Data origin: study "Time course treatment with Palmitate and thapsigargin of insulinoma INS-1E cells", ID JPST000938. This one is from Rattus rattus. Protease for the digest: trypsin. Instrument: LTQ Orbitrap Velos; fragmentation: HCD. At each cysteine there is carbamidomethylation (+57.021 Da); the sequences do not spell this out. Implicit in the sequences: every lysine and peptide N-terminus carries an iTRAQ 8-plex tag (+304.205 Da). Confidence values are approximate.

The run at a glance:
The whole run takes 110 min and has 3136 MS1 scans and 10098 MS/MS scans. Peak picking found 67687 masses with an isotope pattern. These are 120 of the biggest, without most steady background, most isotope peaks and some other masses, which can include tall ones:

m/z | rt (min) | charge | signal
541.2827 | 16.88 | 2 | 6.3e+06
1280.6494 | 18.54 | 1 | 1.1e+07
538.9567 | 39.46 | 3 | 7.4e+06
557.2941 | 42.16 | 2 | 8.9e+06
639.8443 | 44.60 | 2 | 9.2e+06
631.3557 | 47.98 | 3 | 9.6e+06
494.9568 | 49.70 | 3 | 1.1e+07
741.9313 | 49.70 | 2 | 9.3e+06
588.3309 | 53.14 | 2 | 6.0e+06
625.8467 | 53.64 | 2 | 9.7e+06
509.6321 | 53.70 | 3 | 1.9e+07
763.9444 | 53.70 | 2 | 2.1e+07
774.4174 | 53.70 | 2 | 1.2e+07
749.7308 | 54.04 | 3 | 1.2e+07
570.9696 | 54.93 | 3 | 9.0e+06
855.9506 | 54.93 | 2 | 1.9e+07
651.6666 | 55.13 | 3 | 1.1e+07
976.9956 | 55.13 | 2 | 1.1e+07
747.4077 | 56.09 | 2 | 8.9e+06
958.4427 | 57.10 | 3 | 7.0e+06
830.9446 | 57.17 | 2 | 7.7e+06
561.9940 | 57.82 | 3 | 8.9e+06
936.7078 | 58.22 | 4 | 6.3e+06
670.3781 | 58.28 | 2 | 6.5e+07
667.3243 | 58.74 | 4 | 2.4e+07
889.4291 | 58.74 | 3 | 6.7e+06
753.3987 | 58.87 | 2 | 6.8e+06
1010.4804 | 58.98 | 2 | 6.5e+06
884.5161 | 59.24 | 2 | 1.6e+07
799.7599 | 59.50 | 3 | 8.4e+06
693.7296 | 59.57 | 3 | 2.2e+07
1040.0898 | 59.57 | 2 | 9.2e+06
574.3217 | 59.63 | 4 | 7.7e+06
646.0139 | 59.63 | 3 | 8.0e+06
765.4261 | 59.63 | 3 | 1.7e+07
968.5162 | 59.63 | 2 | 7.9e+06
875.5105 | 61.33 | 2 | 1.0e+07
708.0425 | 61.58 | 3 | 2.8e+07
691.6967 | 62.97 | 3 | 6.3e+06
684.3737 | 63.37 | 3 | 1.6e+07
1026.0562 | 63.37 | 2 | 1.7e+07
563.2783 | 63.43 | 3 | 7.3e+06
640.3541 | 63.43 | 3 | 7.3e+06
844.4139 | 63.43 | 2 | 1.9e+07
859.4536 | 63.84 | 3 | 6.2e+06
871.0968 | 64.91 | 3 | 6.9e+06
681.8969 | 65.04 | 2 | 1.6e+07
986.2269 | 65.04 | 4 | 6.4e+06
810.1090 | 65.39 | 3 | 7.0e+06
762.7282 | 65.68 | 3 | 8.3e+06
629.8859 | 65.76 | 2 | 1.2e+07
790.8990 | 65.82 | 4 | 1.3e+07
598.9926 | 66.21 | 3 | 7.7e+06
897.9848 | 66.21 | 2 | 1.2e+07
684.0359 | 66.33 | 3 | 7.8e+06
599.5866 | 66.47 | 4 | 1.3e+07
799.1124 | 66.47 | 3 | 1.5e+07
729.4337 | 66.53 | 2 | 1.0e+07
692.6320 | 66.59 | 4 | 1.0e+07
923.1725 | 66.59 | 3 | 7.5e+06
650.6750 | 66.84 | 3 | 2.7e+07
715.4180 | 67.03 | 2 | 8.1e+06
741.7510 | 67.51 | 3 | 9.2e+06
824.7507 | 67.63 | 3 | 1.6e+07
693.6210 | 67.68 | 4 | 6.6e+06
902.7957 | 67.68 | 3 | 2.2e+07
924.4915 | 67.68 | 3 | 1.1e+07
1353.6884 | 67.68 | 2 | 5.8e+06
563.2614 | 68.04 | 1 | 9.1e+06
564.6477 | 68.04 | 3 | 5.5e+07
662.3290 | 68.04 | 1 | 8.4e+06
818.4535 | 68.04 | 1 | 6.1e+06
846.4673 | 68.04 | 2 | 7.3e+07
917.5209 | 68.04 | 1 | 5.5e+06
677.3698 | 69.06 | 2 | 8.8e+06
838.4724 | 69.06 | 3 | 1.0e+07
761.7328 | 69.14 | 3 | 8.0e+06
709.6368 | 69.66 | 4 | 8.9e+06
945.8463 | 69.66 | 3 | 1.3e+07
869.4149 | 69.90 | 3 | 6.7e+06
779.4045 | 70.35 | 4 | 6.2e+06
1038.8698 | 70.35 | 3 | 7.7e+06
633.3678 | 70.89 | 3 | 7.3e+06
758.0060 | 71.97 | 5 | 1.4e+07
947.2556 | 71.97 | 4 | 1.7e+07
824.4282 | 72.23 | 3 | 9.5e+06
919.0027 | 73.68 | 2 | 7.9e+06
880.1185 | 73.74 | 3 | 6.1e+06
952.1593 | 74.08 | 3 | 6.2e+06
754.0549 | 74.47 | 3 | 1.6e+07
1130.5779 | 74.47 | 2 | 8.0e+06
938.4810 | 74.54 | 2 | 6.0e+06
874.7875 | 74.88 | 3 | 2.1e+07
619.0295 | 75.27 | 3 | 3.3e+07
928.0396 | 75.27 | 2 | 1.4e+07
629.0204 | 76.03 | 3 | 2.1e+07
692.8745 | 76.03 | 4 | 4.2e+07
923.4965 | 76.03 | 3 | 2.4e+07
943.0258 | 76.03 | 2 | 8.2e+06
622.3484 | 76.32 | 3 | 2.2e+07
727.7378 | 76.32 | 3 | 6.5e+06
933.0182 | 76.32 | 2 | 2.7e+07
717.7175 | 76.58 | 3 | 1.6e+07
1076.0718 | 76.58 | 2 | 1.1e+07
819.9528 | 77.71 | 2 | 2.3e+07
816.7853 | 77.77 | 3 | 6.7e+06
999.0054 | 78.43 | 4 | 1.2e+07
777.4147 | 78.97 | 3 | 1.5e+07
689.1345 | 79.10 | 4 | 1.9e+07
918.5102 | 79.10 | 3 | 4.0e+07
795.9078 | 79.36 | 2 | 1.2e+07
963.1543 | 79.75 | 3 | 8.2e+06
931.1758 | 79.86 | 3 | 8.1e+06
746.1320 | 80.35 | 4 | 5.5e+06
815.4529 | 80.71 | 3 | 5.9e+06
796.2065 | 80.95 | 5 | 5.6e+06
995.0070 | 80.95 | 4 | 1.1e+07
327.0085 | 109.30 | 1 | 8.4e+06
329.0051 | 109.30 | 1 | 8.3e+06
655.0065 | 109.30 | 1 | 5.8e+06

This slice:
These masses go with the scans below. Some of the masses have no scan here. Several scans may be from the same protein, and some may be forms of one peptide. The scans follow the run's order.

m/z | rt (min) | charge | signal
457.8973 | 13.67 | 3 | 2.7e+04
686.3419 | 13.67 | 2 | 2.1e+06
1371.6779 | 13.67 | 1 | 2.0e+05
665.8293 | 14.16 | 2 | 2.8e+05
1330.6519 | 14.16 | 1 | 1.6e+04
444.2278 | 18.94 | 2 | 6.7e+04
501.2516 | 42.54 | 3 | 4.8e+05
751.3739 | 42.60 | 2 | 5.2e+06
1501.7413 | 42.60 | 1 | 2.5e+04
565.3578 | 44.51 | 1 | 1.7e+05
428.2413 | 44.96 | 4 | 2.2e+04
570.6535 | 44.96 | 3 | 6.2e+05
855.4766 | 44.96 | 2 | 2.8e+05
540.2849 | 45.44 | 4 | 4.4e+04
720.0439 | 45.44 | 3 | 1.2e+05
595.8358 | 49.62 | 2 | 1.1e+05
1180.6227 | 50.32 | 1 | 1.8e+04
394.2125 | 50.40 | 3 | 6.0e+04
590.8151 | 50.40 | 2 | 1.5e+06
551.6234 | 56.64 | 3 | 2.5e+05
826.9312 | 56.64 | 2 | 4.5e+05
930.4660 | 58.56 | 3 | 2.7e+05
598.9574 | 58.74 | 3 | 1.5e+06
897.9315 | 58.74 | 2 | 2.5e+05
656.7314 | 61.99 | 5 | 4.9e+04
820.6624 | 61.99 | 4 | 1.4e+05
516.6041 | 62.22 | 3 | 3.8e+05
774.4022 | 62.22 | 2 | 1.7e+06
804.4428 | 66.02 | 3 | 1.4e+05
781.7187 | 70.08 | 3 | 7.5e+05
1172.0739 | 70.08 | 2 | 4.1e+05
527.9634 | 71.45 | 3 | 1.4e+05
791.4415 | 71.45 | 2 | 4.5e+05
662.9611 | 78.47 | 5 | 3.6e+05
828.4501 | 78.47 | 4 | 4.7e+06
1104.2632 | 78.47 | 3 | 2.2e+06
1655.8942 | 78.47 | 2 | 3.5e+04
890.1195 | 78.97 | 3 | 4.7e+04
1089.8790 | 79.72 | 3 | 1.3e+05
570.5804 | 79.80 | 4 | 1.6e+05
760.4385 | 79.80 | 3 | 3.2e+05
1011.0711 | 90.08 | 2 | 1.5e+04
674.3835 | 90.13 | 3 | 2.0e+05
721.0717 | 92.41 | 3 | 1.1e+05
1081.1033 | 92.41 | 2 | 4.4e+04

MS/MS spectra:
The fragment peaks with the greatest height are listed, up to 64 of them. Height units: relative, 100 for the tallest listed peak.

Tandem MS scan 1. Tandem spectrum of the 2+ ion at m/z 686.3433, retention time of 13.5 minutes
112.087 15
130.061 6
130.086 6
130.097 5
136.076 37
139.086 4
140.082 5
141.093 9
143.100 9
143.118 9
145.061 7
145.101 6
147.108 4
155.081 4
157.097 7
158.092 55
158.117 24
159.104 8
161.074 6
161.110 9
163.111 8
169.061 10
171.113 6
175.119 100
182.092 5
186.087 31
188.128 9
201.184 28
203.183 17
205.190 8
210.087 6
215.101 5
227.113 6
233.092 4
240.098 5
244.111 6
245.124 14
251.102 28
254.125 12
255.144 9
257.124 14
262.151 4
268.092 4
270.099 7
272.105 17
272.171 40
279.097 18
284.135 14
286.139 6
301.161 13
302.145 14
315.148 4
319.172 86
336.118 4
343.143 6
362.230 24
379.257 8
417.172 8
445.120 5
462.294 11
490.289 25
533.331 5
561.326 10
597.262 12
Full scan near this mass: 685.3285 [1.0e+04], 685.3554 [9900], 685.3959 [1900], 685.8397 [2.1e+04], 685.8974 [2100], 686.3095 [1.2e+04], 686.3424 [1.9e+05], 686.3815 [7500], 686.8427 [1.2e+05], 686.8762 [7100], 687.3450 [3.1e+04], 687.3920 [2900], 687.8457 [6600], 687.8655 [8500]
Possible identities:
  GQAVDYDGSR (0.99)
Fragment ions: y1 (175.119), y2 (262.151), y3 (319.172), y5 (597.262), b1 (362.230), b2 (490.289), b3 (561.326), y1-NH3 (158.092), y2-NH3 (245.124), y3-H2O (301.161), y3-NH3 (302.145), y4-NH3 (417.172), a2 (462.294), a3 (533.331), internal AV-CO (143.118), internal GS (145.061), internal AV (171.113), internal VD (215.101), internal DY-CO (251.102), internal DY (279.097), internal AVD (286.139), internal YDG (336.118), Imm-R-NH3 (112.087), Imm-Y (136.076)

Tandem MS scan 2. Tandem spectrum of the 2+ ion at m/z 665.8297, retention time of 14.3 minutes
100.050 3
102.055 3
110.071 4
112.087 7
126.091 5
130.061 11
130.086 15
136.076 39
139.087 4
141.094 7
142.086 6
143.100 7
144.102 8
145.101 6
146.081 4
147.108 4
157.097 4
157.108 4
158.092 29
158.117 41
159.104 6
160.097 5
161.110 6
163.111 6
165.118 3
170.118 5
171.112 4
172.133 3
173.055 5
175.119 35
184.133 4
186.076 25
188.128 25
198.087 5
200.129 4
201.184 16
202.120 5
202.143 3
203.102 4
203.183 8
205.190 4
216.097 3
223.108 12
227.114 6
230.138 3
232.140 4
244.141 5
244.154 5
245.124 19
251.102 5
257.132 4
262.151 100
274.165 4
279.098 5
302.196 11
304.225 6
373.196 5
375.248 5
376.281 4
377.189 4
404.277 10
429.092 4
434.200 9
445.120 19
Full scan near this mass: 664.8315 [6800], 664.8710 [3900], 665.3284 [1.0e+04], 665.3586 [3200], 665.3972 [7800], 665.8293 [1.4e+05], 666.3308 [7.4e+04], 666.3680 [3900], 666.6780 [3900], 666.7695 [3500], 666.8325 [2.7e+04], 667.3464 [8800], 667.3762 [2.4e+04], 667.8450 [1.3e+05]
Possible identities:
  VAGSYDGDSR (0.99)
Fragment ions: y1 (175.119), y2 (262.151), y4 (434.200), b1 (404.277), y1-H2O (157.108), y1-NH3 (158.092), y2-H2O (244.141), y2-NH3 (245.124), internal AGS-H2O (198.087), internal AGS (216.097), Imm-R-NH3 (112.087), Imm-Y (136.076)

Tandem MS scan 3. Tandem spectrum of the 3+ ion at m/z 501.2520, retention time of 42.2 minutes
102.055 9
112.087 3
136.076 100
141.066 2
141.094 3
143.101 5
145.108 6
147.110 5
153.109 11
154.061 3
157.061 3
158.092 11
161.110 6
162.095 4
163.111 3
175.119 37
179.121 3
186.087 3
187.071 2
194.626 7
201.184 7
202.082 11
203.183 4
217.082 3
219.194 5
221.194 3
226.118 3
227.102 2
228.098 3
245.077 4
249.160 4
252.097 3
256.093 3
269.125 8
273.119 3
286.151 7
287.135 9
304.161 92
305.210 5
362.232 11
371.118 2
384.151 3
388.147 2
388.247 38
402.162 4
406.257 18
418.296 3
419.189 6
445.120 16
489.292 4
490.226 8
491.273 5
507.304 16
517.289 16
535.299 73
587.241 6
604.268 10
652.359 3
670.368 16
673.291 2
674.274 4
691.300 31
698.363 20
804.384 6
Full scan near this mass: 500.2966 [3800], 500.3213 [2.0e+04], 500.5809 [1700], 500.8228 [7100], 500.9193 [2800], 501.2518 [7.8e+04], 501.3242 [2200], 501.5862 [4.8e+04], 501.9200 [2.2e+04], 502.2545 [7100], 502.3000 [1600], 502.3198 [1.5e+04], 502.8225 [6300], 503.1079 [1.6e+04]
Possible identities:
  TEYLSNADER (0.99)
Fragment ions: y1 (175.119), y2 (304.161), y3 (419.189), y4 (490.226), y5 (604.268), y6 (691.300), y7 (804.384), b1 (406.257), b2 (535.299), b3 (698.363), y1-NH3 (158.092), y2-H2O (286.151), y2-NH3 (287.135), y3-NH3 (402.162), y5-NH3 (587.241), y6-H2O (673.291), y6-NH3 (674.274), b2-H2O (517.289), a2 (507.304), a3 (670.368), internal NA (186.087), internal AD (187.071), internal SN (202.082), internal DE-CO (217.082), internal DE (245.077), internal SNA (273.119), internal SNAD (388.147), Imm-E (102.055), Imm-R-NH3 (112.087), Imm-Y (136.076), whole tag (305.210)

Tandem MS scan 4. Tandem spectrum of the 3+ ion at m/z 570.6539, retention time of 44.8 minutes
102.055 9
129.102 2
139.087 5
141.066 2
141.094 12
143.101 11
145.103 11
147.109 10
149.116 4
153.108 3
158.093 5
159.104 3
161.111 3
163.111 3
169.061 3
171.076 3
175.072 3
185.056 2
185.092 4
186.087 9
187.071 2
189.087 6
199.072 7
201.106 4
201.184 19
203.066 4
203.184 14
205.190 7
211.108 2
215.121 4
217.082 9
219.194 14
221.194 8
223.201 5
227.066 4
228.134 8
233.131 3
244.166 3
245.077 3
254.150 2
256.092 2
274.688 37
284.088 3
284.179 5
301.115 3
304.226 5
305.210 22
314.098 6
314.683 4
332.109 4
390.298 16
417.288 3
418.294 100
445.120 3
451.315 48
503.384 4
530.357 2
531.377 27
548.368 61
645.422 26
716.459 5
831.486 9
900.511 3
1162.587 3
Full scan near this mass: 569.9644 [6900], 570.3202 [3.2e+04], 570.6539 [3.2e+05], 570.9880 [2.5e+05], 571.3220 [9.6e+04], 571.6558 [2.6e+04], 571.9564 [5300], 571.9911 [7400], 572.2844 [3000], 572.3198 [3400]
Possible identities:
  IINADSEDPK (0.99)
Fragment ions: y1 (451.315), y2 (548.368), y2(2+) (274.688), b1 (418.294), b2 (531.377), b3 (645.422), b4 (716.459), b5 (831.486), b8 (1162.587), y2-H2O (530.357), b6-H2O (900.511), a1 (390.298), a2 (503.384), internal NA-CO (158.093), internal DS-CO (175.072), internal DS-H2O (185.056), internal NA (186.087), internal AD (187.071), internal SE-CO (189.087), internal SE-H2O (199.072), internal DS (203.066), internal SE (217.082), internal ED-H2O (227.066), internal IN (228.134), internal ED (245.077), internal NAD (301.115), internal DSE-H2O (314.098), internal DSE (332.109), Imm-E (102.055), whole tag (305.210)

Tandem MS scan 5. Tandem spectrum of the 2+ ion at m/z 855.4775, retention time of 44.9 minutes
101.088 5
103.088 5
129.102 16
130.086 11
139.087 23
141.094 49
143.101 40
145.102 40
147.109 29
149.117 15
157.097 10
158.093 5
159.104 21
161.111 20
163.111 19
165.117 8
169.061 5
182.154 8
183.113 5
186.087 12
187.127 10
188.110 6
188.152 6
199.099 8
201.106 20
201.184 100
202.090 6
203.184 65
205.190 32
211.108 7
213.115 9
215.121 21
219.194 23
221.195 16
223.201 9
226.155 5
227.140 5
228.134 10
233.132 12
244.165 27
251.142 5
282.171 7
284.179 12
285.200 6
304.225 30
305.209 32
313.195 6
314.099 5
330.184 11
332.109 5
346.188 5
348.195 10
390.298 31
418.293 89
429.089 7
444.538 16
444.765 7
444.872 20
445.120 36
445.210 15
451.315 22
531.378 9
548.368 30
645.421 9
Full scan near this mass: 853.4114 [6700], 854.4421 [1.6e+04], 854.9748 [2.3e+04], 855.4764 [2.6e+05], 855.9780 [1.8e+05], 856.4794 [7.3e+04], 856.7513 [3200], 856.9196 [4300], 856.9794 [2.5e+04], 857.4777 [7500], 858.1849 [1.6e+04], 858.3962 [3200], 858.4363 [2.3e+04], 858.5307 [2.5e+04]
The same neutral mass as scan 4, in a different charge state and at about the same time. Recurring here: scan 4's b1, b2, b3, y1 and y2.
Possible identities:
  IINADSEDPK (0.99)
Fragment ions: y1 (451.315), y2 (548.368), b1 (418.293), b2 (531.378), b3 (645.421), a1 (390.298), whole tag (305.209)

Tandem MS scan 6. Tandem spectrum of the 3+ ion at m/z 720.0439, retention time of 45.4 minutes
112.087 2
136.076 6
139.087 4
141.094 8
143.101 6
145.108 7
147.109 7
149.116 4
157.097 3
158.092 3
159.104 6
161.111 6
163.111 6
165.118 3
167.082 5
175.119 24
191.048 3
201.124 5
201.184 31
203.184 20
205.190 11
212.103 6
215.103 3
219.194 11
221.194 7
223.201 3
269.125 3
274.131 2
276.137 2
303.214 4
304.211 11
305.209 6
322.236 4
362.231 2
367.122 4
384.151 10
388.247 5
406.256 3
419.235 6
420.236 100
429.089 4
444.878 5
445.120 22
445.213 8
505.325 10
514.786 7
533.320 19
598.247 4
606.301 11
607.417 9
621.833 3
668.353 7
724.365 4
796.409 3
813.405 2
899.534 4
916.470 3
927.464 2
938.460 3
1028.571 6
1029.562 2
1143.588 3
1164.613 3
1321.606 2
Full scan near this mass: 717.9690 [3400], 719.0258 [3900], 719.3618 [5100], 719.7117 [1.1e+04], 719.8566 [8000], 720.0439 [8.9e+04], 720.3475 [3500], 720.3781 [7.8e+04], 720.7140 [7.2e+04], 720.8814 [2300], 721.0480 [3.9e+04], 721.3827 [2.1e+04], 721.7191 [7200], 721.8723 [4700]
Possible identities:
  DLPNGDVDEYEKR (0.99)
Fragment ions: y1 (175.119), y2 (607.417), y2(2+) (304.211), y4 (899.534), y5 (1028.571), y5(2+) (514.786), y6 (1143.588), y7(2+) (621.833), y11(2+) (813.405), b1 (420.236), b2 (533.320), b6 (916.470), y1-NH3 (158.092), a2 (505.325), internal PN (212.103), internal DV (215.103), internal PNG (269.125), internal PNGD (384.151), internal PNGDVD (598.247), Imm-R-NH3 (112.087), Imm-Y (136.076), whole tag (305.209), y5 M+1 (1029.562)

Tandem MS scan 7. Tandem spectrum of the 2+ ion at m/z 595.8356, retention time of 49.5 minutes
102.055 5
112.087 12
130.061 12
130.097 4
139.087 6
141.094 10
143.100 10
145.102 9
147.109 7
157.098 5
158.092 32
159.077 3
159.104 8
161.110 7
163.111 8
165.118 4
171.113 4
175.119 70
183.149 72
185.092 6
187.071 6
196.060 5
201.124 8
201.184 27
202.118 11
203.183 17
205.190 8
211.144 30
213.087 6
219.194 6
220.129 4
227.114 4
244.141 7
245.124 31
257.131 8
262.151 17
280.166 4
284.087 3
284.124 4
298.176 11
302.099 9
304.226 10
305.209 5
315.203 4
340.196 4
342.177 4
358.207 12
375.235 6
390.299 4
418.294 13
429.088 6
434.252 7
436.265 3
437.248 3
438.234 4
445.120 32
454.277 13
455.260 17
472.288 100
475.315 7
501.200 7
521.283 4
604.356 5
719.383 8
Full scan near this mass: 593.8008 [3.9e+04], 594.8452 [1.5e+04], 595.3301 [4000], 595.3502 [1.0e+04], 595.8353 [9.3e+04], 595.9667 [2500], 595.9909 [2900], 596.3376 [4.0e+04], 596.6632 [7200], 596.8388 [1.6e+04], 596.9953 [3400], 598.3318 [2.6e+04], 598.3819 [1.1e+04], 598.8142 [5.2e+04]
Possible identities:
  LGEDPLSR (0.99)
Fragment ions: y1 (175.119), y2 (262.151), y3 (375.235), y4 (472.288), b1 (418.294), b2 (475.315), b3 (604.356), b4 (719.383), y1-NH3 (158.092), y2-H2O (244.141), y2-NH3 (245.124), y3-NH3 (358.207), y4-H2O (454.277), y4-NH3 (455.260), a1 (390.299), internal GE-CO (159.077), internal PL-CO (183.149), internal DP-CO (185.092), internal GE (187.071), internal LS (201.124), internal PL (211.144), internal DP (213.087), internal PLS-H2O (280.166), internal GED-H2O (284.087), internal PLS (298.176), internal GED (302.099), Imm-E (102.055), Imm-R-NH3 (112.087), whole tag (305.209)

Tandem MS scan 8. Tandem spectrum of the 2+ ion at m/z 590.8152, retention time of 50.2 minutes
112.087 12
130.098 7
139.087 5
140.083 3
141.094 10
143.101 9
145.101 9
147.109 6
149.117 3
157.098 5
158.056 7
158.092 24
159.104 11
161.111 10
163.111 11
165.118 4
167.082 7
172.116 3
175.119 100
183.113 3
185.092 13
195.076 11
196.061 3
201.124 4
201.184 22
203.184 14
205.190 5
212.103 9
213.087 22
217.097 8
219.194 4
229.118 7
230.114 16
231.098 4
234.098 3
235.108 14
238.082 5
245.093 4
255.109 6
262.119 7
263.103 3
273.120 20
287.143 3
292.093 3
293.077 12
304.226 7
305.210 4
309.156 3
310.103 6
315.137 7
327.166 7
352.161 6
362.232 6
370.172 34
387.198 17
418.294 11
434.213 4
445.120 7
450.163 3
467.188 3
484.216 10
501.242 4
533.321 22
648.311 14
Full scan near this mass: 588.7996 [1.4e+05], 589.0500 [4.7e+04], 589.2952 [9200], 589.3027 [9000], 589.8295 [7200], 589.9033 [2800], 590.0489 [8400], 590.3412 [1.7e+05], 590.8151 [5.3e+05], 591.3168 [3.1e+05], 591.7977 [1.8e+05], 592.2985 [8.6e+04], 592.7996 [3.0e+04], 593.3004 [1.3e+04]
Possible identities:
  LDFNPDR (0.99)
Fragment ions: y1 (175.119), y3 (387.198), y4 (501.242), y5 (648.311), b1 (418.294), b2 (533.321), y1-NH3 (158.092), y2-NH3 (273.120), y3-NH3 (370.172), y4-NH3 (484.216), Imm-R-NH3 (112.087), whole tag (305.210)

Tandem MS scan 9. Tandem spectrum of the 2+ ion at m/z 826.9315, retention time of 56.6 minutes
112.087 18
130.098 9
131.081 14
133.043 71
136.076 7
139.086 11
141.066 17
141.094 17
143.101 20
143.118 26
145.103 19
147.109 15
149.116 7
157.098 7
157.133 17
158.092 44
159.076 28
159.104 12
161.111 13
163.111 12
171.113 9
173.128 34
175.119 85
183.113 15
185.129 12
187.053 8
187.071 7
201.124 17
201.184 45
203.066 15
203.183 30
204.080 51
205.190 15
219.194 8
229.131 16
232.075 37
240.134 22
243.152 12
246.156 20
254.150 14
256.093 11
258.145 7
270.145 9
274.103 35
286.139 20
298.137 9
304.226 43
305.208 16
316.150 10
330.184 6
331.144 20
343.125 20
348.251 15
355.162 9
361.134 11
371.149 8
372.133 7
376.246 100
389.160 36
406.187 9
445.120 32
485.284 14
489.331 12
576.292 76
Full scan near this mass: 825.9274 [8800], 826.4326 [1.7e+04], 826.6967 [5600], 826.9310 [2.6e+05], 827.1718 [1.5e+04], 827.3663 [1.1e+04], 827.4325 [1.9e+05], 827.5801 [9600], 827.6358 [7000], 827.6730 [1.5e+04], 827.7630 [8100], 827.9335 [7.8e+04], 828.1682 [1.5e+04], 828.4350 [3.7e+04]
Possible identities:
  AISADSIDGICAR (0.99)
Fragment ions: y1 (175.119), y2 (246.156), y3 (406.187), y5 (576.292), b1 (376.246), b2 (489.331), y1-NH3 (158.092), y2-NH3 (229.131), y3-NH3 (389.160), a1 (348.251), internal SAD-H2O (256.093), internal SAD (274.103), internal IDG (286.139), internal DSI-H2O (298.137), internal DSI (316.150), internal GIC (331.144), internal SADS (361.134), Imm-R-NH3 (112.087), Imm-C(cam) (133.043), whole tag (305.208)

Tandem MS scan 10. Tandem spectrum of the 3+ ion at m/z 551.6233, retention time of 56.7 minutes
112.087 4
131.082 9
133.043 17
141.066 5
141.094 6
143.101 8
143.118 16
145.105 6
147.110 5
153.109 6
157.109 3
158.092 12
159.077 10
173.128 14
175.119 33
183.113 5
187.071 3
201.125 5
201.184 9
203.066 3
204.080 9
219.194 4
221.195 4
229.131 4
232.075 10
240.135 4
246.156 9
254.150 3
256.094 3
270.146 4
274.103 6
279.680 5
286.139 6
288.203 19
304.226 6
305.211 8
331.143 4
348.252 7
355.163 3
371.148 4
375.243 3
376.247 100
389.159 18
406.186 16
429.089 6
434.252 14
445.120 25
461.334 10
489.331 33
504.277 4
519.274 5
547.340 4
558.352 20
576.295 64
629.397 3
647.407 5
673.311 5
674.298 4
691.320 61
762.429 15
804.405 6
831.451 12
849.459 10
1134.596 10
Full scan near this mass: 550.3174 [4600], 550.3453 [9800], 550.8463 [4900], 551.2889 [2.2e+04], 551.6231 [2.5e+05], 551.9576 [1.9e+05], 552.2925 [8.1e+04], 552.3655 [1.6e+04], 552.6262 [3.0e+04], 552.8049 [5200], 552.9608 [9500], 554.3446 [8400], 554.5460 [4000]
Same neutral mass as scan 9, in a different charge state and at about the same time. Shared peaks include scan 9's b1, b2, y1, y2, y3 and y5.
Possible identities:
  AISADSIDGICAR (0.99)
Fragment ions: y1 (175.119), y2 (246.156), y3 (406.186), y4 (519.274), y5 (576.295), y6 (691.320), y7 (804.405), b1 (376.247), b2 (489.331), b4 (647.407), b5 (762.429), b6 (849.459), b9 (1134.596), y1-H2O (157.109), y1-NH3 (158.092), y2-NH3 (229.131), y3-NH3 (389.159), y6-H2O (673.311), y6-NH3 (674.298), b3-H2O (558.352), b4-H2O (629.397), b6-H2O (831.451), a1 (348.252), a2 (461.334), internal SA-CO (131.082), internal SA-H2O (141.066), internal SA (159.077), internal IS-CO (173.128), internal IS-H2O (183.113), internal AD (187.071), internal IS (201.125), internal DS (203.066), internal CA-CO (204.080), internal CA (232.075), internal SAD-H2O (256.094), internal SAD (274.103), internal IDG (286.139), internal GIC (331.143), Imm-R-NH3 (112.087), Imm-C(cam) (133.043), whole tag (305.211)

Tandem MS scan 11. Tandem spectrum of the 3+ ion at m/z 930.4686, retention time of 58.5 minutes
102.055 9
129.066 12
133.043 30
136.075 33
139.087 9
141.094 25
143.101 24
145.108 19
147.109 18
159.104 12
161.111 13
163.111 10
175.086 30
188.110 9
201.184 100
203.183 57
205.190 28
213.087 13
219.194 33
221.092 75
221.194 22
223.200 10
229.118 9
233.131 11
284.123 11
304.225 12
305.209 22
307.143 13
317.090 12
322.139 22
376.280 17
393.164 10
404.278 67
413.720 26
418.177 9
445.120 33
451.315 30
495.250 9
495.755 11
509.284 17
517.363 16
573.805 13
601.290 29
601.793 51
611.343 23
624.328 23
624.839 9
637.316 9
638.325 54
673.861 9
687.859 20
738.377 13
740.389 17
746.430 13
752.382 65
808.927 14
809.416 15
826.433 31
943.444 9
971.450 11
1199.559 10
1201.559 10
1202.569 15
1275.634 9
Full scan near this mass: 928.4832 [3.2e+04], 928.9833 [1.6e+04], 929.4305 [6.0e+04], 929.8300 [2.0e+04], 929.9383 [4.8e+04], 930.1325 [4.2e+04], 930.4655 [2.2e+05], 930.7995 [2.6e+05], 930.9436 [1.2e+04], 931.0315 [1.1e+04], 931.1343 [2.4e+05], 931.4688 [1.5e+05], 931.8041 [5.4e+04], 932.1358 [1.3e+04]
Possible identities:
  VLNDRDEEVELCSSVECK (0.99)
Fragment ions: y1 (451.315), y2 (611.343), y3 (740.389), b1 (404.278), b2 (517.363), b4 (746.430), b6(2+) (509.284), b7(2+) (573.805), b8 (1275.634), b8(2+) (638.325), b9(2+) (687.859), b10(2+) (752.382), b11(2+) (808.927), a1 (376.280), Imm-E (102.055), Imm-C(cam) (133.043), whole tag (305.209), b11(2+) M+1 (809.416)

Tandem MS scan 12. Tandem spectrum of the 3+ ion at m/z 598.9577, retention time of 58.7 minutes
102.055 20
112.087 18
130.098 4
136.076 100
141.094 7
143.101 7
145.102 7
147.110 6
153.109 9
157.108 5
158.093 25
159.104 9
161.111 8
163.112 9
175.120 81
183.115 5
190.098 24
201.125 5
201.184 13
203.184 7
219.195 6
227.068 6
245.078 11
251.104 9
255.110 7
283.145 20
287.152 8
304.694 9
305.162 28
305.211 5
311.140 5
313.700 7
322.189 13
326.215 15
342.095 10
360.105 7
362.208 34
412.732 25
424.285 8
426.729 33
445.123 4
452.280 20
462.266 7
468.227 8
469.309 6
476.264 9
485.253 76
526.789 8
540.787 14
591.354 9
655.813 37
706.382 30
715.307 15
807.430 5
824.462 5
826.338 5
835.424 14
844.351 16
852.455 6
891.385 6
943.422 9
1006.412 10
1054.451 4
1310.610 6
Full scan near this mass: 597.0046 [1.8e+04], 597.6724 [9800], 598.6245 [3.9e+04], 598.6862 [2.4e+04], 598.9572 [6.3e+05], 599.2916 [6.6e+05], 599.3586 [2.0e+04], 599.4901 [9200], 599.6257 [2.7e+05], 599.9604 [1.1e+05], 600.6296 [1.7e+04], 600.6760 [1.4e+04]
Possible identities:
  FRDEVEDDYFR (0.99)
Fragment ions: y1 (175.120), y2 (322.189), y3 (485.253), y5 (715.307), y6 (844.351), y7 (943.422), b1 (452.280), b2(2+) (304.694), b3(2+) (362.208), b4 (852.455), b4(2+) (426.729), b5(2+) (476.264), b6(2+) (540.787), b8 (1310.610), b8(2+) (655.813), y1-H2O (157.108), y1-NH3 (158.093), y2-NH3 (305.162), y3-NH3 (468.227), y6-H2O (826.338), y8-H2O (1054.451), b2-NH3 (591.354), b3-NH3 (706.382), b4-NH3 (835.424), a1 (424.285), a4 (824.462), internal DE-H2O (227.068), internal DE (245.078), internal YF-CO (283.145), internal YF (311.140), internal EDD-H2O (342.095), internal EDD (360.105), Imm-E (102.055), Imm-R-NH3 (112.087), Imm-Y (136.076), whole tag (305.211)

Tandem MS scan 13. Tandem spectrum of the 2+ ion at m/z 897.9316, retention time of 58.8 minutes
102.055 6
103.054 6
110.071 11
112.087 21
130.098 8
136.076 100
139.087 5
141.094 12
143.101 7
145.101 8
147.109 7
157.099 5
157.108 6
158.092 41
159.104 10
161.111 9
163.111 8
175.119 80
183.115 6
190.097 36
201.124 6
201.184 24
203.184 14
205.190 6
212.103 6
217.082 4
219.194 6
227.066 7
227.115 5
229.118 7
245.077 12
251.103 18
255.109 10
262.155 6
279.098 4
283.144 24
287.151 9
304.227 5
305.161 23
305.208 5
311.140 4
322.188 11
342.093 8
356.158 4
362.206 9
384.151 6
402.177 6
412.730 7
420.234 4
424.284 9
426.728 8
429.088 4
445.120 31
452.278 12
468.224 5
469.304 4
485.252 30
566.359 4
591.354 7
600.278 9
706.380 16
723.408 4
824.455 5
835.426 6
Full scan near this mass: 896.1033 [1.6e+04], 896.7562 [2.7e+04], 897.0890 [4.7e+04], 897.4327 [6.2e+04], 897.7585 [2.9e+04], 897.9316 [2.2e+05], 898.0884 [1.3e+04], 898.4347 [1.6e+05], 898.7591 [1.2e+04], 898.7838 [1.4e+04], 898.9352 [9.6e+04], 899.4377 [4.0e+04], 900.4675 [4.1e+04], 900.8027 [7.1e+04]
The same neutral mass as scan 12, in a different charge state and at about the same time. Shared peaks include scan 12's b1, y1, y2 and y3.
Possible identities:
  FRDEVEDDYFR (0.99)
Fragment ions: y1 (175.119), y2 (322.188), y3 (485.252), y4 (600.278), b1 (452.278), b3 (723.408), y1-H2O (157.108), y1-NH3 (158.092), y2-NH3 (305.161), y3-NH3 (468.224), b2-NH3 (591.354), b3-NH3 (706.380), b4-NH3 (835.426), a1 (424.284), internal EV-CO (201.124), internal DE-CO (217.082), internal DE-H2O (227.066), internal EV (229.118), internal DE (245.077), internal DY-CO (251.103), internal DY (279.098), internal YF-CO (283.144), internal YF (311.140), Imm-E (102.055), Imm-R-NH3 (112.087), Imm-Y (136.076), whole tag (305.208)

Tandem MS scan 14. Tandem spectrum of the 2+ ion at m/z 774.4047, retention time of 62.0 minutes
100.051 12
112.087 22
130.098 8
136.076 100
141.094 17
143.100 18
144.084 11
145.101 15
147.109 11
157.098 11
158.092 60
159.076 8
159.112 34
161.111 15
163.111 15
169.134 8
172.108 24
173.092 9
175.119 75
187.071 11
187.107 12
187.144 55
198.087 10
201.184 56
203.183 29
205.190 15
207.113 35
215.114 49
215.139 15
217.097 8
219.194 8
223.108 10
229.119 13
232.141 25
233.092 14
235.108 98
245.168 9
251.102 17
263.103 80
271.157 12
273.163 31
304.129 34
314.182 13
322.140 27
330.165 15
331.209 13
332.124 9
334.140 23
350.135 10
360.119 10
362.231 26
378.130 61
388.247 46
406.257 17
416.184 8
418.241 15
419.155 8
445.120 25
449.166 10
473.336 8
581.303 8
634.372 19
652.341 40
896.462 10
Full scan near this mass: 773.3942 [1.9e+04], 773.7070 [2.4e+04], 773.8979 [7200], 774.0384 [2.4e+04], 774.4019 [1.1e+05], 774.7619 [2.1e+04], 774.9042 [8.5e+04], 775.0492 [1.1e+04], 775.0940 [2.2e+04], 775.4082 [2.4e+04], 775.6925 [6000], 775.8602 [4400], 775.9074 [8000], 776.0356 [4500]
Possible identities:
  TIDFDAYSVGR (0.99)
Fragment ions: y1 (175.119), y2 (232.141), y3 (331.209), y4 (418.241), y5 (581.303), y6 (652.341), b1 (406.257), b3 (634.372), b5 (896.462), y1-NH3 (158.092), y2-NH3 (215.114), y3-NH3 (314.182), internal AYS-H2O (304.129), internal AYS (322.140), internal FDA (334.140), internal DAY (350.135), internal DFD (378.130), internal DFDA (449.166), Imm-R-NH3 (112.087), Imm-Y (136.076)

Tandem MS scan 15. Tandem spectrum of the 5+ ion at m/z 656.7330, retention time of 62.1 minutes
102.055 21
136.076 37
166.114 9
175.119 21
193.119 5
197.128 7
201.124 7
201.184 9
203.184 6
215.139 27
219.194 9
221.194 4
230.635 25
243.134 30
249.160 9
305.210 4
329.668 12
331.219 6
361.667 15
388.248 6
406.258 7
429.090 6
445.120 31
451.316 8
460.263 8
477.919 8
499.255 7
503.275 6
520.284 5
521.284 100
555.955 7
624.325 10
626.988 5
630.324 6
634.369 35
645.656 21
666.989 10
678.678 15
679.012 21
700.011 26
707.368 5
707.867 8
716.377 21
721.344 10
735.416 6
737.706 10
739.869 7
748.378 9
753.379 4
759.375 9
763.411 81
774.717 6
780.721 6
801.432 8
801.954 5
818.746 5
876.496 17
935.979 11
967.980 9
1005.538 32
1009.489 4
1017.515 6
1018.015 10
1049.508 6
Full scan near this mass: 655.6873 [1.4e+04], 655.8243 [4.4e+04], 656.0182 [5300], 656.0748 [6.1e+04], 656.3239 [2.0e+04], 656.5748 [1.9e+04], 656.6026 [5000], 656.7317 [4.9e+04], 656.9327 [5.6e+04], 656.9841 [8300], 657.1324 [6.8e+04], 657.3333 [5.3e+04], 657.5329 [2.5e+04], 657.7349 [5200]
Possible identities:
  TDIELEIYGM(ox)EGIPEKDM(ox)DERR (0.99)
Fragment ions: y1 (175.119), y2 (331.219), y2(2+) (166.114), y3 (460.263), y3(2+) (230.635), y5(2+) (361.667), y9(2+) (748.378), y9(3+) (499.255), y11(3+) (555.955), y14(3+) (666.989), y15(3+) (721.344), b1 (406.258), b2 (521.284), b3 (634.369), b4 (763.411), b5 (876.496), b6 (1005.538), y5-CH4SO(2+) (329.668), y9-CH4SO(2+) (716.377), y9-NH3(2+) (739.869), b2-H2O (503.275), a4 (735.416), internal IE-CO (215.139), internal IE (243.134), Imm-E (102.055), Imm-Y (136.076), whole tag (305.210)

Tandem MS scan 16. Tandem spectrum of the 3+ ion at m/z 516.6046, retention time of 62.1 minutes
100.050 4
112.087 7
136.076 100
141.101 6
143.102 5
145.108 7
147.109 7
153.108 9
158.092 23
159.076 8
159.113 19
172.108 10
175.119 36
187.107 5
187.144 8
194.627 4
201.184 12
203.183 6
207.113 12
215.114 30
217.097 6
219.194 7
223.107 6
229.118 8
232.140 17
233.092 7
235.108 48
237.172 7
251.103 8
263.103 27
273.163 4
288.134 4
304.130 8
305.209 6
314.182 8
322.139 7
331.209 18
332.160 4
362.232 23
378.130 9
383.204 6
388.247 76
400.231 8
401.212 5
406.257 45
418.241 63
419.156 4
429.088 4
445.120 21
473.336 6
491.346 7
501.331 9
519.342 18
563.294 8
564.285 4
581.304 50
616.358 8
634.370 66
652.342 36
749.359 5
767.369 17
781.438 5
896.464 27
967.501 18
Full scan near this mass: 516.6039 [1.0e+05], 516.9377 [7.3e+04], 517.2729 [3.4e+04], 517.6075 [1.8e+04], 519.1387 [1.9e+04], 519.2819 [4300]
The same neutral mass as scan 14, at another charge and at about the same time. The peaks in common include scan 14's b3, b5, y1, y2, y3, y4, y5 and y6.
Possible identities:
  TIDFDAYSVGR (0.99)
Fragment ions: y1 (175.119), y2 (232.140), y3 (331.209), y4 (418.241), y5 (581.304), y6 (652.342), y7 (767.369), b1 (406.257), b2 (519.342), b3 (634.370), b4 (781.438), b5 (896.464), b6 (967.501), y1-NH3 (158.092), y2-NH3 (215.114), y3-NH3 (314.182), y4-H2O (400.231), y4-NH3 (401.212), y5-H2O (563.294), y7-H2O (749.359), b2-H2O (501.331), b3-H2O (616.358), a2 (491.346), internal SV-CO (159.113), internal SV (187.107), internal AY-CO (207.113), internal YS-CO (223.107), internal ID (229.118), internal YS-H2O (233.092), internal AY (235.108), internal YS (251.103), internal DF (263.103), internal AYS-H2O (304.130), internal AYS (322.139), internal DFD (378.130), Imm-R-NH3 (112.087), Imm-Y (136.076), whole tag (305.209)

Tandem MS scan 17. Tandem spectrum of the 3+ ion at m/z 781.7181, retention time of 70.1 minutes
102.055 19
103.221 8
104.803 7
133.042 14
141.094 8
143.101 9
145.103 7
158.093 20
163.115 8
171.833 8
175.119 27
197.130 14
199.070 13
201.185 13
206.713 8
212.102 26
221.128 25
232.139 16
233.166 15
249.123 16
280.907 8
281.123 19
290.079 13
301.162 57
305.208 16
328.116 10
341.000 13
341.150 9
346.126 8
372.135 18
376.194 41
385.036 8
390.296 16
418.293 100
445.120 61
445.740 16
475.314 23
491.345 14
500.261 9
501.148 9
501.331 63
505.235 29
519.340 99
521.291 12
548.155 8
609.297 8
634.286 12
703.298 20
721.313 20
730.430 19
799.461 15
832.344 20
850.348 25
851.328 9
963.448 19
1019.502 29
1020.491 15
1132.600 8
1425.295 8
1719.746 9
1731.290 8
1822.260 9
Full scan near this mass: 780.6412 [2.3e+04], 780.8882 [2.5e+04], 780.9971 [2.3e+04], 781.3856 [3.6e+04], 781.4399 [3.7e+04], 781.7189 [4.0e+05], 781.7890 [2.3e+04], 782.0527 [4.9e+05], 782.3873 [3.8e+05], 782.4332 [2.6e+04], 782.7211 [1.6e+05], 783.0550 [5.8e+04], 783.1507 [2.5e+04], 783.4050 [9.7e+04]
Possible identities:
  LTPNCEITFIESEEGSGR (0.99)
Fragment ions: y1 (175.119), y2 (232.139), y4 (376.194), y5 (505.235), y6 (634.286), y7 (721.313), y8 (850.348), y9 (963.448), b1 (418.293), b2 (519.340), b4 (730.430), b6 (1019.502), b7 (1132.600), y1-NH3 (158.093), y3-H2O (301.162), y7-H2O (703.298), y8-H2O (832.344), b2-H2O (501.331), a1 (390.296), a2 (491.345), internal PN (212.102), internal TF-CO (221.128), internal TF (249.123), internal CE (290.079), internal ESE-H2O (328.116), internal ESE (346.126), internal PNC (372.135), Imm-E (102.055), Imm-C(cam) (133.042), whole tag (305.208), b6 M+1 (1020.491)

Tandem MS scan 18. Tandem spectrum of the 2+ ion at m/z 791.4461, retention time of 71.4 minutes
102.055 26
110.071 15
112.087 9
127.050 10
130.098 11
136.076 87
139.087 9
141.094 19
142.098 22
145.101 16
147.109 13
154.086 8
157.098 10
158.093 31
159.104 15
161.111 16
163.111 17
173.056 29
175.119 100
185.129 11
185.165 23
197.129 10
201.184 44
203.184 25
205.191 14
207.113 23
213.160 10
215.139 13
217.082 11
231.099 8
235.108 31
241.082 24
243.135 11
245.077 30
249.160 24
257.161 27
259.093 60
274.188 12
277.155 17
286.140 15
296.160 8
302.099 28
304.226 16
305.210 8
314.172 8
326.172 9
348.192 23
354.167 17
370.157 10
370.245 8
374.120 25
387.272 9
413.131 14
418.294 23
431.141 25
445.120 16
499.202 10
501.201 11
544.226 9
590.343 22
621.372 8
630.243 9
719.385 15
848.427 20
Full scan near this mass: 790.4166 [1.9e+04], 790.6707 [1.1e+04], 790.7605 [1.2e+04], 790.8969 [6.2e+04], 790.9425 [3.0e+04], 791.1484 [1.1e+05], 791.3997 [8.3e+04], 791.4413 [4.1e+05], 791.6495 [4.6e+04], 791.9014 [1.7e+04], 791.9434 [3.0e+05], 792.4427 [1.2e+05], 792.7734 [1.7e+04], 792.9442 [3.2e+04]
Possible identities:
  IGDEEIAYLVR (0.90)
Fragment ions: y1 (175.119), y2 (274.188), y3 (387.272), y5 (621.372), b1 (418.294), b3 (590.343), b4 (719.385), b5 (848.427), y1-NH3 (158.093), y2-NH3 (257.161), y3-NH3 (370.245), internal EIA-H2O (296.160), internal GDE (302.099), internal EIA (314.172), internal IAY (348.192), internal DEE (374.120), internal GDEE (431.141), Imm-E (102.055), Imm-R-NH3 (112.087), Imm-Y (136.076), whole tag (305.210)

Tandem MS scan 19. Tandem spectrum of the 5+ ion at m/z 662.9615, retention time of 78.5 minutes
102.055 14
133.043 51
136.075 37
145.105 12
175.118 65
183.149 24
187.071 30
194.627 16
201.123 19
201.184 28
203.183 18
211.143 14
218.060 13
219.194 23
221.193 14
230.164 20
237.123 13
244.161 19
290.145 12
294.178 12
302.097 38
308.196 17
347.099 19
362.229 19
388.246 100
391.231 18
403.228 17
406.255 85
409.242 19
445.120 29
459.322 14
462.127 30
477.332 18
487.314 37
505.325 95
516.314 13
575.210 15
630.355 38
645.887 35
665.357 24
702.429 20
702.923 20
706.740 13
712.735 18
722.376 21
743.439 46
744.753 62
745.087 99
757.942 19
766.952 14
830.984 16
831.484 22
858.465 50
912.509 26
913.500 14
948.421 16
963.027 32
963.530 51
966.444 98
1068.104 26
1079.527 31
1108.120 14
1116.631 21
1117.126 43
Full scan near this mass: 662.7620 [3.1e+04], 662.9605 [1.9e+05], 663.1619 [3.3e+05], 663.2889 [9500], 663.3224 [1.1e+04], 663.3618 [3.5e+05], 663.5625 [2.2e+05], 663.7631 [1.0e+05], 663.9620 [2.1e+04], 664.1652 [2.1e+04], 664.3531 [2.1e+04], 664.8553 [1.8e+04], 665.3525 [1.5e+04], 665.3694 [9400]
Possible identities:
  TVCGEDLPPLTYEQLKDLNLLDR (0.99)
Fragment ions: y1 (175.118), y2 (290.145), y3 (403.228), y4 (516.314), y5 (630.355), y6 (743.439), y7 (858.465), y8(2+) (645.887), y9(2+) (702.429), y11(2+) (830.984), y12(2+) (912.509), y13(2+) (963.027), y15(2+) (1068.104), y16(2+) (1116.631), y16(3+) (744.753), b1 (406.255), b2 (505.325), b3 (665.357), b4 (722.376), b6 (966.444), b7 (1079.527), y10-NH3(2+) (757.942), y16-NH3(2+) (1108.120), b2-H2O (487.314), b6-H2O (948.421), a2 (477.332), internal LP-CO (183.149), internal GE (187.071), internal LP (211.143), internal CG (218.060), internal GED (302.097), internal LPP (308.196), internal CGE (347.099), internal PPLT (409.242), internal CGED (462.127), Imm-E (102.055), Imm-C(cam) (133.043), Imm-Y (136.075), y9(2+) M+1 (702.923), y16(3+) M+1 (745.087), y11(2+) M+1 (831.484), y13(2+) M+1 (963.530), y16(2+) M+1 (1117.126)

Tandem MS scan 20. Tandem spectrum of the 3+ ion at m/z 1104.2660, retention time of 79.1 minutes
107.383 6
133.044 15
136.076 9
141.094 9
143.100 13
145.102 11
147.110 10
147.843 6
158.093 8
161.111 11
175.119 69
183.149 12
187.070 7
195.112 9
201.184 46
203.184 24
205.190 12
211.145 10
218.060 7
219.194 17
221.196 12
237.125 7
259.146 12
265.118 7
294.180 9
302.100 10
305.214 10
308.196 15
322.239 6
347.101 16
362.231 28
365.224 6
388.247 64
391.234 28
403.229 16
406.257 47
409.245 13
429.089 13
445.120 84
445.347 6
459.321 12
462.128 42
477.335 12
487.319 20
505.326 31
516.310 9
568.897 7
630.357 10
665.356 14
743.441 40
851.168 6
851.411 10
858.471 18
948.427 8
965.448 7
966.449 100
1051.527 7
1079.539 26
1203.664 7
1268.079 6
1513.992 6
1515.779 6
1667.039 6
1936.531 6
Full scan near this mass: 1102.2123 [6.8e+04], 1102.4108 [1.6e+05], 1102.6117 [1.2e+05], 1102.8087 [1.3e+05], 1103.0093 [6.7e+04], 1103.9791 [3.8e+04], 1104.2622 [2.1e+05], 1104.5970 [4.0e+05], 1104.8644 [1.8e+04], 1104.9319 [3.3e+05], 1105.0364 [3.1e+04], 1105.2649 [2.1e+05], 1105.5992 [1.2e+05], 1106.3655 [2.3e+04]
Same neutral mass as scan 19, at another charge. The peaks in common include scan 19's b6, b7, y1, y3, y4, y5, y6 and y7.
Possible identities:
  TVCGEDLPPLTYEQLKDLNLLDR (0.99)
Fragment ions: y1 (175.119), y3 (403.229), y4 (516.310), y5 (630.357), y6 (743.441), y7 (858.471), b1 (406.257), b2 (505.326), b3 (665.356), b5 (851.411), b6 (966.449), b7 (1079.539), y1-NH3 (158.093), b2-H2O (487.319), b6-H2O (948.427), a2 (477.335), a7 (1051.527), internal GED (302.100), internal LPP (308.196), internal CGE (347.101), internal PPLT (409.245), internal CGED (462.128), Imm-C(cam) (133.044), Imm-Y (136.076), whole tag (305.214)

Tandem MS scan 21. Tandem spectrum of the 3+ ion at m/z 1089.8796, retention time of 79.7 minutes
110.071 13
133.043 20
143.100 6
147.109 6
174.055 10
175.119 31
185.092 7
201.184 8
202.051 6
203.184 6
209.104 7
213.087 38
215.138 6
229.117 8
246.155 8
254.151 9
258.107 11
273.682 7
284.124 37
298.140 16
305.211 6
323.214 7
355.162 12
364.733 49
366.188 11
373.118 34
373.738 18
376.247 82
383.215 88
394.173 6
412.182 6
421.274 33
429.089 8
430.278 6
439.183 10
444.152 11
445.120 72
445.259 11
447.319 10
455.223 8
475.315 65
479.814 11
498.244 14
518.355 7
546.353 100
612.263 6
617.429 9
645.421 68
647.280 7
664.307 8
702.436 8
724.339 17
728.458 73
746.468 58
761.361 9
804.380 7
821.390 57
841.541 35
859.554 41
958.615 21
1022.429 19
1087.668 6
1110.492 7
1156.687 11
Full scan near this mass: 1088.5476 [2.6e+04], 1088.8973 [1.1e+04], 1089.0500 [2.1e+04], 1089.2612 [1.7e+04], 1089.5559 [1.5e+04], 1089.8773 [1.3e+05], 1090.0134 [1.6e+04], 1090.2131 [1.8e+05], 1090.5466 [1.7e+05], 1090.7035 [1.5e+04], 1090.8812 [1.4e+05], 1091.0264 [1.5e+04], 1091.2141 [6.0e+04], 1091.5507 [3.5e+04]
Possible identities: unknown

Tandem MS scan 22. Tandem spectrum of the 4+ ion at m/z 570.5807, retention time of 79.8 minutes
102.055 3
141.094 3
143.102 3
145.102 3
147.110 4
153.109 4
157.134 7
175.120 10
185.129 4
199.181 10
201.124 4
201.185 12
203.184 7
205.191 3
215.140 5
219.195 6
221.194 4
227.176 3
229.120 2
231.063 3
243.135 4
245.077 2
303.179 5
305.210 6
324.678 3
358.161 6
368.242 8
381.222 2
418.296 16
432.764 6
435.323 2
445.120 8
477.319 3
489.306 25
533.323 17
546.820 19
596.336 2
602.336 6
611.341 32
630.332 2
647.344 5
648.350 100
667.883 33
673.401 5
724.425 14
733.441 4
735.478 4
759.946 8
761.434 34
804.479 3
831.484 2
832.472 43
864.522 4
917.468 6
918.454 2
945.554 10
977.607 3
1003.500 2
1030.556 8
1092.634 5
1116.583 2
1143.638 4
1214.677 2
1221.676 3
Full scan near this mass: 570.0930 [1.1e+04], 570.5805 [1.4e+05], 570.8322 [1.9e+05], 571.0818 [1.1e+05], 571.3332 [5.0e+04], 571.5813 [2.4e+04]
Possible identities:
  LDDLALLEDLEKQR (0.99)
Fragment ions: y1 (175.120), y2 (303.179), y3 (735.478), y3(2+) (368.242), y4 (864.522), y4(2+) (432.764), y5 (977.607), y5(2+) (489.306), y6 (1092.634), y6(2+) (546.820), y7 (1221.676), y7(2+) (611.341), y8(2+) (667.883), y9(2+) (724.425), y10(2+) (759.946), b1 (418.296), b2 (533.323), b3 (648.350), b4 (761.434), b5 (832.472), b6 (945.554), y7-H2O(2+) (602.336), a4 (733.441), a5 (804.479), internal LA-CO (157.134), internal LA (185.129), internal LL-CO (199.181), internal DL-CO (201.124), internal LE-CO (215.140), internal LL (227.176), internal DL (229.120), internal DD (231.063), internal LE (243.135), internal ED (245.077), internal LED (358.161), Imm-E (102.055), whole tag (305.210)

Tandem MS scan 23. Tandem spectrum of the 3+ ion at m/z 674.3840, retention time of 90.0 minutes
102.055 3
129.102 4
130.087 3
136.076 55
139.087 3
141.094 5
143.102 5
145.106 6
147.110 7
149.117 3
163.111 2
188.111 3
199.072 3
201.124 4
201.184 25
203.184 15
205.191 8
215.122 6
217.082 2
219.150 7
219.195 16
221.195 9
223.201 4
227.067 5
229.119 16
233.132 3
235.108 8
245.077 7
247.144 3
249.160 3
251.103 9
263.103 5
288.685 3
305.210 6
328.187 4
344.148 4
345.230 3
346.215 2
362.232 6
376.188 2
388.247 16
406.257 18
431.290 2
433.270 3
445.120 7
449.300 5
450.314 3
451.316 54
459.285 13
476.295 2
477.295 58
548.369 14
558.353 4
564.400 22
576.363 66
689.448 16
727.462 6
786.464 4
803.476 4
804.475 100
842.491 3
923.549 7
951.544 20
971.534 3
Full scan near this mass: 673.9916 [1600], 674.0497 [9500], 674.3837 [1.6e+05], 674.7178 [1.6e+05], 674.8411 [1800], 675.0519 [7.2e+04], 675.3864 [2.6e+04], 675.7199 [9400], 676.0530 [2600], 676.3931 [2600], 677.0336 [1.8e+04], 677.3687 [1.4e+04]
Possible identities:
  TAVLDFVEDYLK (0.99)
Fragment ions: y1 (451.316), y2 (564.400), y3 (727.462), y4 (842.491), y5 (971.534), b1 (406.257), b2 (477.295), b3 (576.363), b4 (689.448), b5 (804.475), b6 (951.544), b2-H2O (459.285), b3-H2O (558.353), b5-H2O (786.464), a2 (449.300), a3 (548.369), a6 (923.549), internal LD-CO (201.124), internal ED-CO (217.082), internal FV-CO (219.150), internal ED-H2O (227.067), internal LD (229.119), internal DF-CO (235.108), internal ED (245.077), internal FV (247.144), internal DF (263.103), internal VLD (328.187), internal VED (344.148), internal LDF (376.188), Imm-E (102.055), Imm-Y (136.076), whole tag (305.210)

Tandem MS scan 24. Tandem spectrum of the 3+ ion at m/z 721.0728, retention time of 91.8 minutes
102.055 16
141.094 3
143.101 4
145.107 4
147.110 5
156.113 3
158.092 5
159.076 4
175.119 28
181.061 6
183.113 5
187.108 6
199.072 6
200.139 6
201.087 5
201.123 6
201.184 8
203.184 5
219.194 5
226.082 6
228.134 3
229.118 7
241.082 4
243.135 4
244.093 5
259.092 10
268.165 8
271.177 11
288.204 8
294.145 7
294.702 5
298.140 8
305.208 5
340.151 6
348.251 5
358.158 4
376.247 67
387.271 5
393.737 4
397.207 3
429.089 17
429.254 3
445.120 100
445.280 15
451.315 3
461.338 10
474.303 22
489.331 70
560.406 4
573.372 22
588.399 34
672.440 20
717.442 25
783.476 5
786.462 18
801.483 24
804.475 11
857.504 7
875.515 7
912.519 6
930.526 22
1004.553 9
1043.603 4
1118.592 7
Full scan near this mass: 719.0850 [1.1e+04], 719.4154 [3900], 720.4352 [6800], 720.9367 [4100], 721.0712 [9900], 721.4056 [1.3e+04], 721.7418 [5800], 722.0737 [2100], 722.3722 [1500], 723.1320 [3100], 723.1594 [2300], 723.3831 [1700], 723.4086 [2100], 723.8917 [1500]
Possible identities:
  AIVESAENLEEVVSVLR (0.99)
Fragment ions: y1 (175.119), y2 (288.204), y3 (387.271), y4 (474.303), y5 (573.372), y6 (672.440), y7 (801.483), y8 (930.526), y9 (1043.603), b1 (376.247), b2 (489.331), b3 (588.399), b4 (717.442), b5 (804.475), b6 (875.515), b7 (1004.553), b8 (1118.592), y1-NH3 (158.092), y2-NH3 (271.177), y7-H2O (783.476), y8-H2O (912.519), b5-H2O (786.462), b6-H2O (857.504), a1 (348.251), a2 (461.338), a3 (560.406), internal SA (159.076), internal VS (187.108), internal NL-CO (200.139), internal AE (201.087), internal VE-CO (201.123), internal EN-H2O (226.082), internal NL (228.134), internal VE (229.118), internal EE-H2O (241.082), internal LE (243.135), internal EN (244.093), internal EE (259.092), internal EEV-H2O (340.151), internal EEV (358.158), Imm-E (102.055), whole tag (305.208)

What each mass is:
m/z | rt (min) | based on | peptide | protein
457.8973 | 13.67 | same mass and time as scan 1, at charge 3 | GQAVDYDGSR | Pdia4
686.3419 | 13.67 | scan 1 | GQAVDYDGSR | Pdia4
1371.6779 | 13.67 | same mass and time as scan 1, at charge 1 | GQAVDYDGSR | Pdia4
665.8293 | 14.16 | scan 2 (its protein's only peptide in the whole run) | VAGSYDGDSR | Atm (rests on one peptide)
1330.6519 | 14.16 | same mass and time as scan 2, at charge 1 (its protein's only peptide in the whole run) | VAGSYDGDSR | Atm (rests on one peptide)
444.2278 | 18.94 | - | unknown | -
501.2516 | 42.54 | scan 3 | TEYLSNADER | Dync1h1
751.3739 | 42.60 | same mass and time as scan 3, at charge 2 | TEYLSNADER | Dync1h1
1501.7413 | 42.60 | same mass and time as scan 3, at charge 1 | TEYLSNADER | Dync1h1
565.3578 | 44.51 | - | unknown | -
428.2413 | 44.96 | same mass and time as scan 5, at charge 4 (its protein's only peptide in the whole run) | IINADSEDPK | Psmc2 (rests on one peptide)
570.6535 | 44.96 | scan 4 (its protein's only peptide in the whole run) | IINADSEDPK | Psmc2 (rests on one peptide)
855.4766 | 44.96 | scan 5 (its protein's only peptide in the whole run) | IINADSEDPK | Psmc2 (rests on one peptide)
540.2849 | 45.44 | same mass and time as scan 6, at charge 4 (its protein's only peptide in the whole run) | DLPNGDVDEYEKR | Ddx50 (rests on one peptide)
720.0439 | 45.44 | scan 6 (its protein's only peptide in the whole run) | DLPNGDVDEYEKR | Ddx50 (rests on one peptide)
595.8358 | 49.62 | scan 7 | LGEDPLSR | Eif3a
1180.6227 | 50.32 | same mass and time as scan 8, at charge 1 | LDFNPDR | Cyp51a1
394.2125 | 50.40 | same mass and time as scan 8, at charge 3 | LDFNPDR | Cyp51a1
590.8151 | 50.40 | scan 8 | LDFNPDR | Cyp51a1
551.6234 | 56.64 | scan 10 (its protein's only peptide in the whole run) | AISADSIDGICAR | Dcun1d3 (rests on one peptide)
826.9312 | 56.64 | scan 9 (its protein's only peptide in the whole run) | AISADSIDGICAR | Dcun1d3 (rests on one peptide)
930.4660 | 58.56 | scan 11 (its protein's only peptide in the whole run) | VLNDRDEEVELCSSVECK | Cluh (rests on one peptide)
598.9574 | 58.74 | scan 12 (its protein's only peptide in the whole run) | FRDEVEDDYFR | Spock3 (rests on one peptide)
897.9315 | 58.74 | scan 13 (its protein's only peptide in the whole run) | FRDEVEDDYFR | Spock3 (rests on one peptide)
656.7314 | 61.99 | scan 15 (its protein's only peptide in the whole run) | TDIELEIYGM(ox)EGIPEKDM(ox)DERR | Zfp207 (rests on one peptide)
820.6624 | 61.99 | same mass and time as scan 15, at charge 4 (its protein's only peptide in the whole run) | TDIELEIYGM(ox)EGIPEKDM(ox)DERR | Zfp207 (rests on one peptide)
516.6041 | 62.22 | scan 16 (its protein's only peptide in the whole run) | TIDFDAYSVGR | Crmp1 (rests on one peptide)
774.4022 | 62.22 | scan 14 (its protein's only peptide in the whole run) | TIDFDAYSVGR | Crmp1 (rests on one peptide)
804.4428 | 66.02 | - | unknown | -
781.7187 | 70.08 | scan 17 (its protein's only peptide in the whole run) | LTPNCEITFIESEEGSGR | Gck (rests on one peptide)
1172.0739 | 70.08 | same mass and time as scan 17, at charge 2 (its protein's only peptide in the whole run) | LTPNCEITFIESEEGSGR | Gck (rests on one peptide)
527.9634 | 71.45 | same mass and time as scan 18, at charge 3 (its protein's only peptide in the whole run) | IGDEEIAYLVR | Rfc4 (rests on one peptide)
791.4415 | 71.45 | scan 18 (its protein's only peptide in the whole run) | IGDEEIAYLVR | Rfc4 (rests on one peptide)
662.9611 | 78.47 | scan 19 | TVCGEDLPPLTYEQLKDLNLLDR | Cyp51a1
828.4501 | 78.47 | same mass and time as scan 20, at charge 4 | TVCGEDLPPLTYEQLKDLNLLDR | Cyp51a1
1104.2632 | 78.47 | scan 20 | TVCGEDLPPLTYEQLKDLNLLDR | Cyp51a1
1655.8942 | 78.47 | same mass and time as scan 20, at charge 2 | TVCGEDLPPLTYEQLKDLNLLDR | Cyp51a1
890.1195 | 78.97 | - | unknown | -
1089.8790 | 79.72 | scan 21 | unknown | -
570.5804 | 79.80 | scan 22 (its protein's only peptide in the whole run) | LDDLALLEDLEKQR | Prp4k (rests on one peptide)
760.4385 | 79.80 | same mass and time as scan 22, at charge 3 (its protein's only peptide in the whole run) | LDDLALLEDLEKQR | Prp4k (rests on one peptide)
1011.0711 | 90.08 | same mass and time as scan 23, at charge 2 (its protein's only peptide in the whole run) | TAVLDFVEDYLK | Stx18 (rests on one peptide)
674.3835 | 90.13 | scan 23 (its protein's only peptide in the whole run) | TAVLDFVEDYLK | Stx18 (rests on one peptide)
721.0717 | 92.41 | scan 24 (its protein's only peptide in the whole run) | AIVESAENLEEVVSVLR | UPF0415 protein C7orf25 homolog (Q5M888) (rests on one peptide)
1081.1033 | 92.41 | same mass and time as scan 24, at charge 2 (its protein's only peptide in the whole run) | AIVESAENLEEVVSVLR | UPF0415 protein C7orf25 homolog (Q5M888) (rests on one peptide)

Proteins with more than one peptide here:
- Scans 8, 19 and 20: 2 peptides of Lanosterol 14-alpha demethylase (Cyp51a1, Q64654, Rattus norvegicus). These scans cover residues 343-365 and 419-425 of its 503 residues.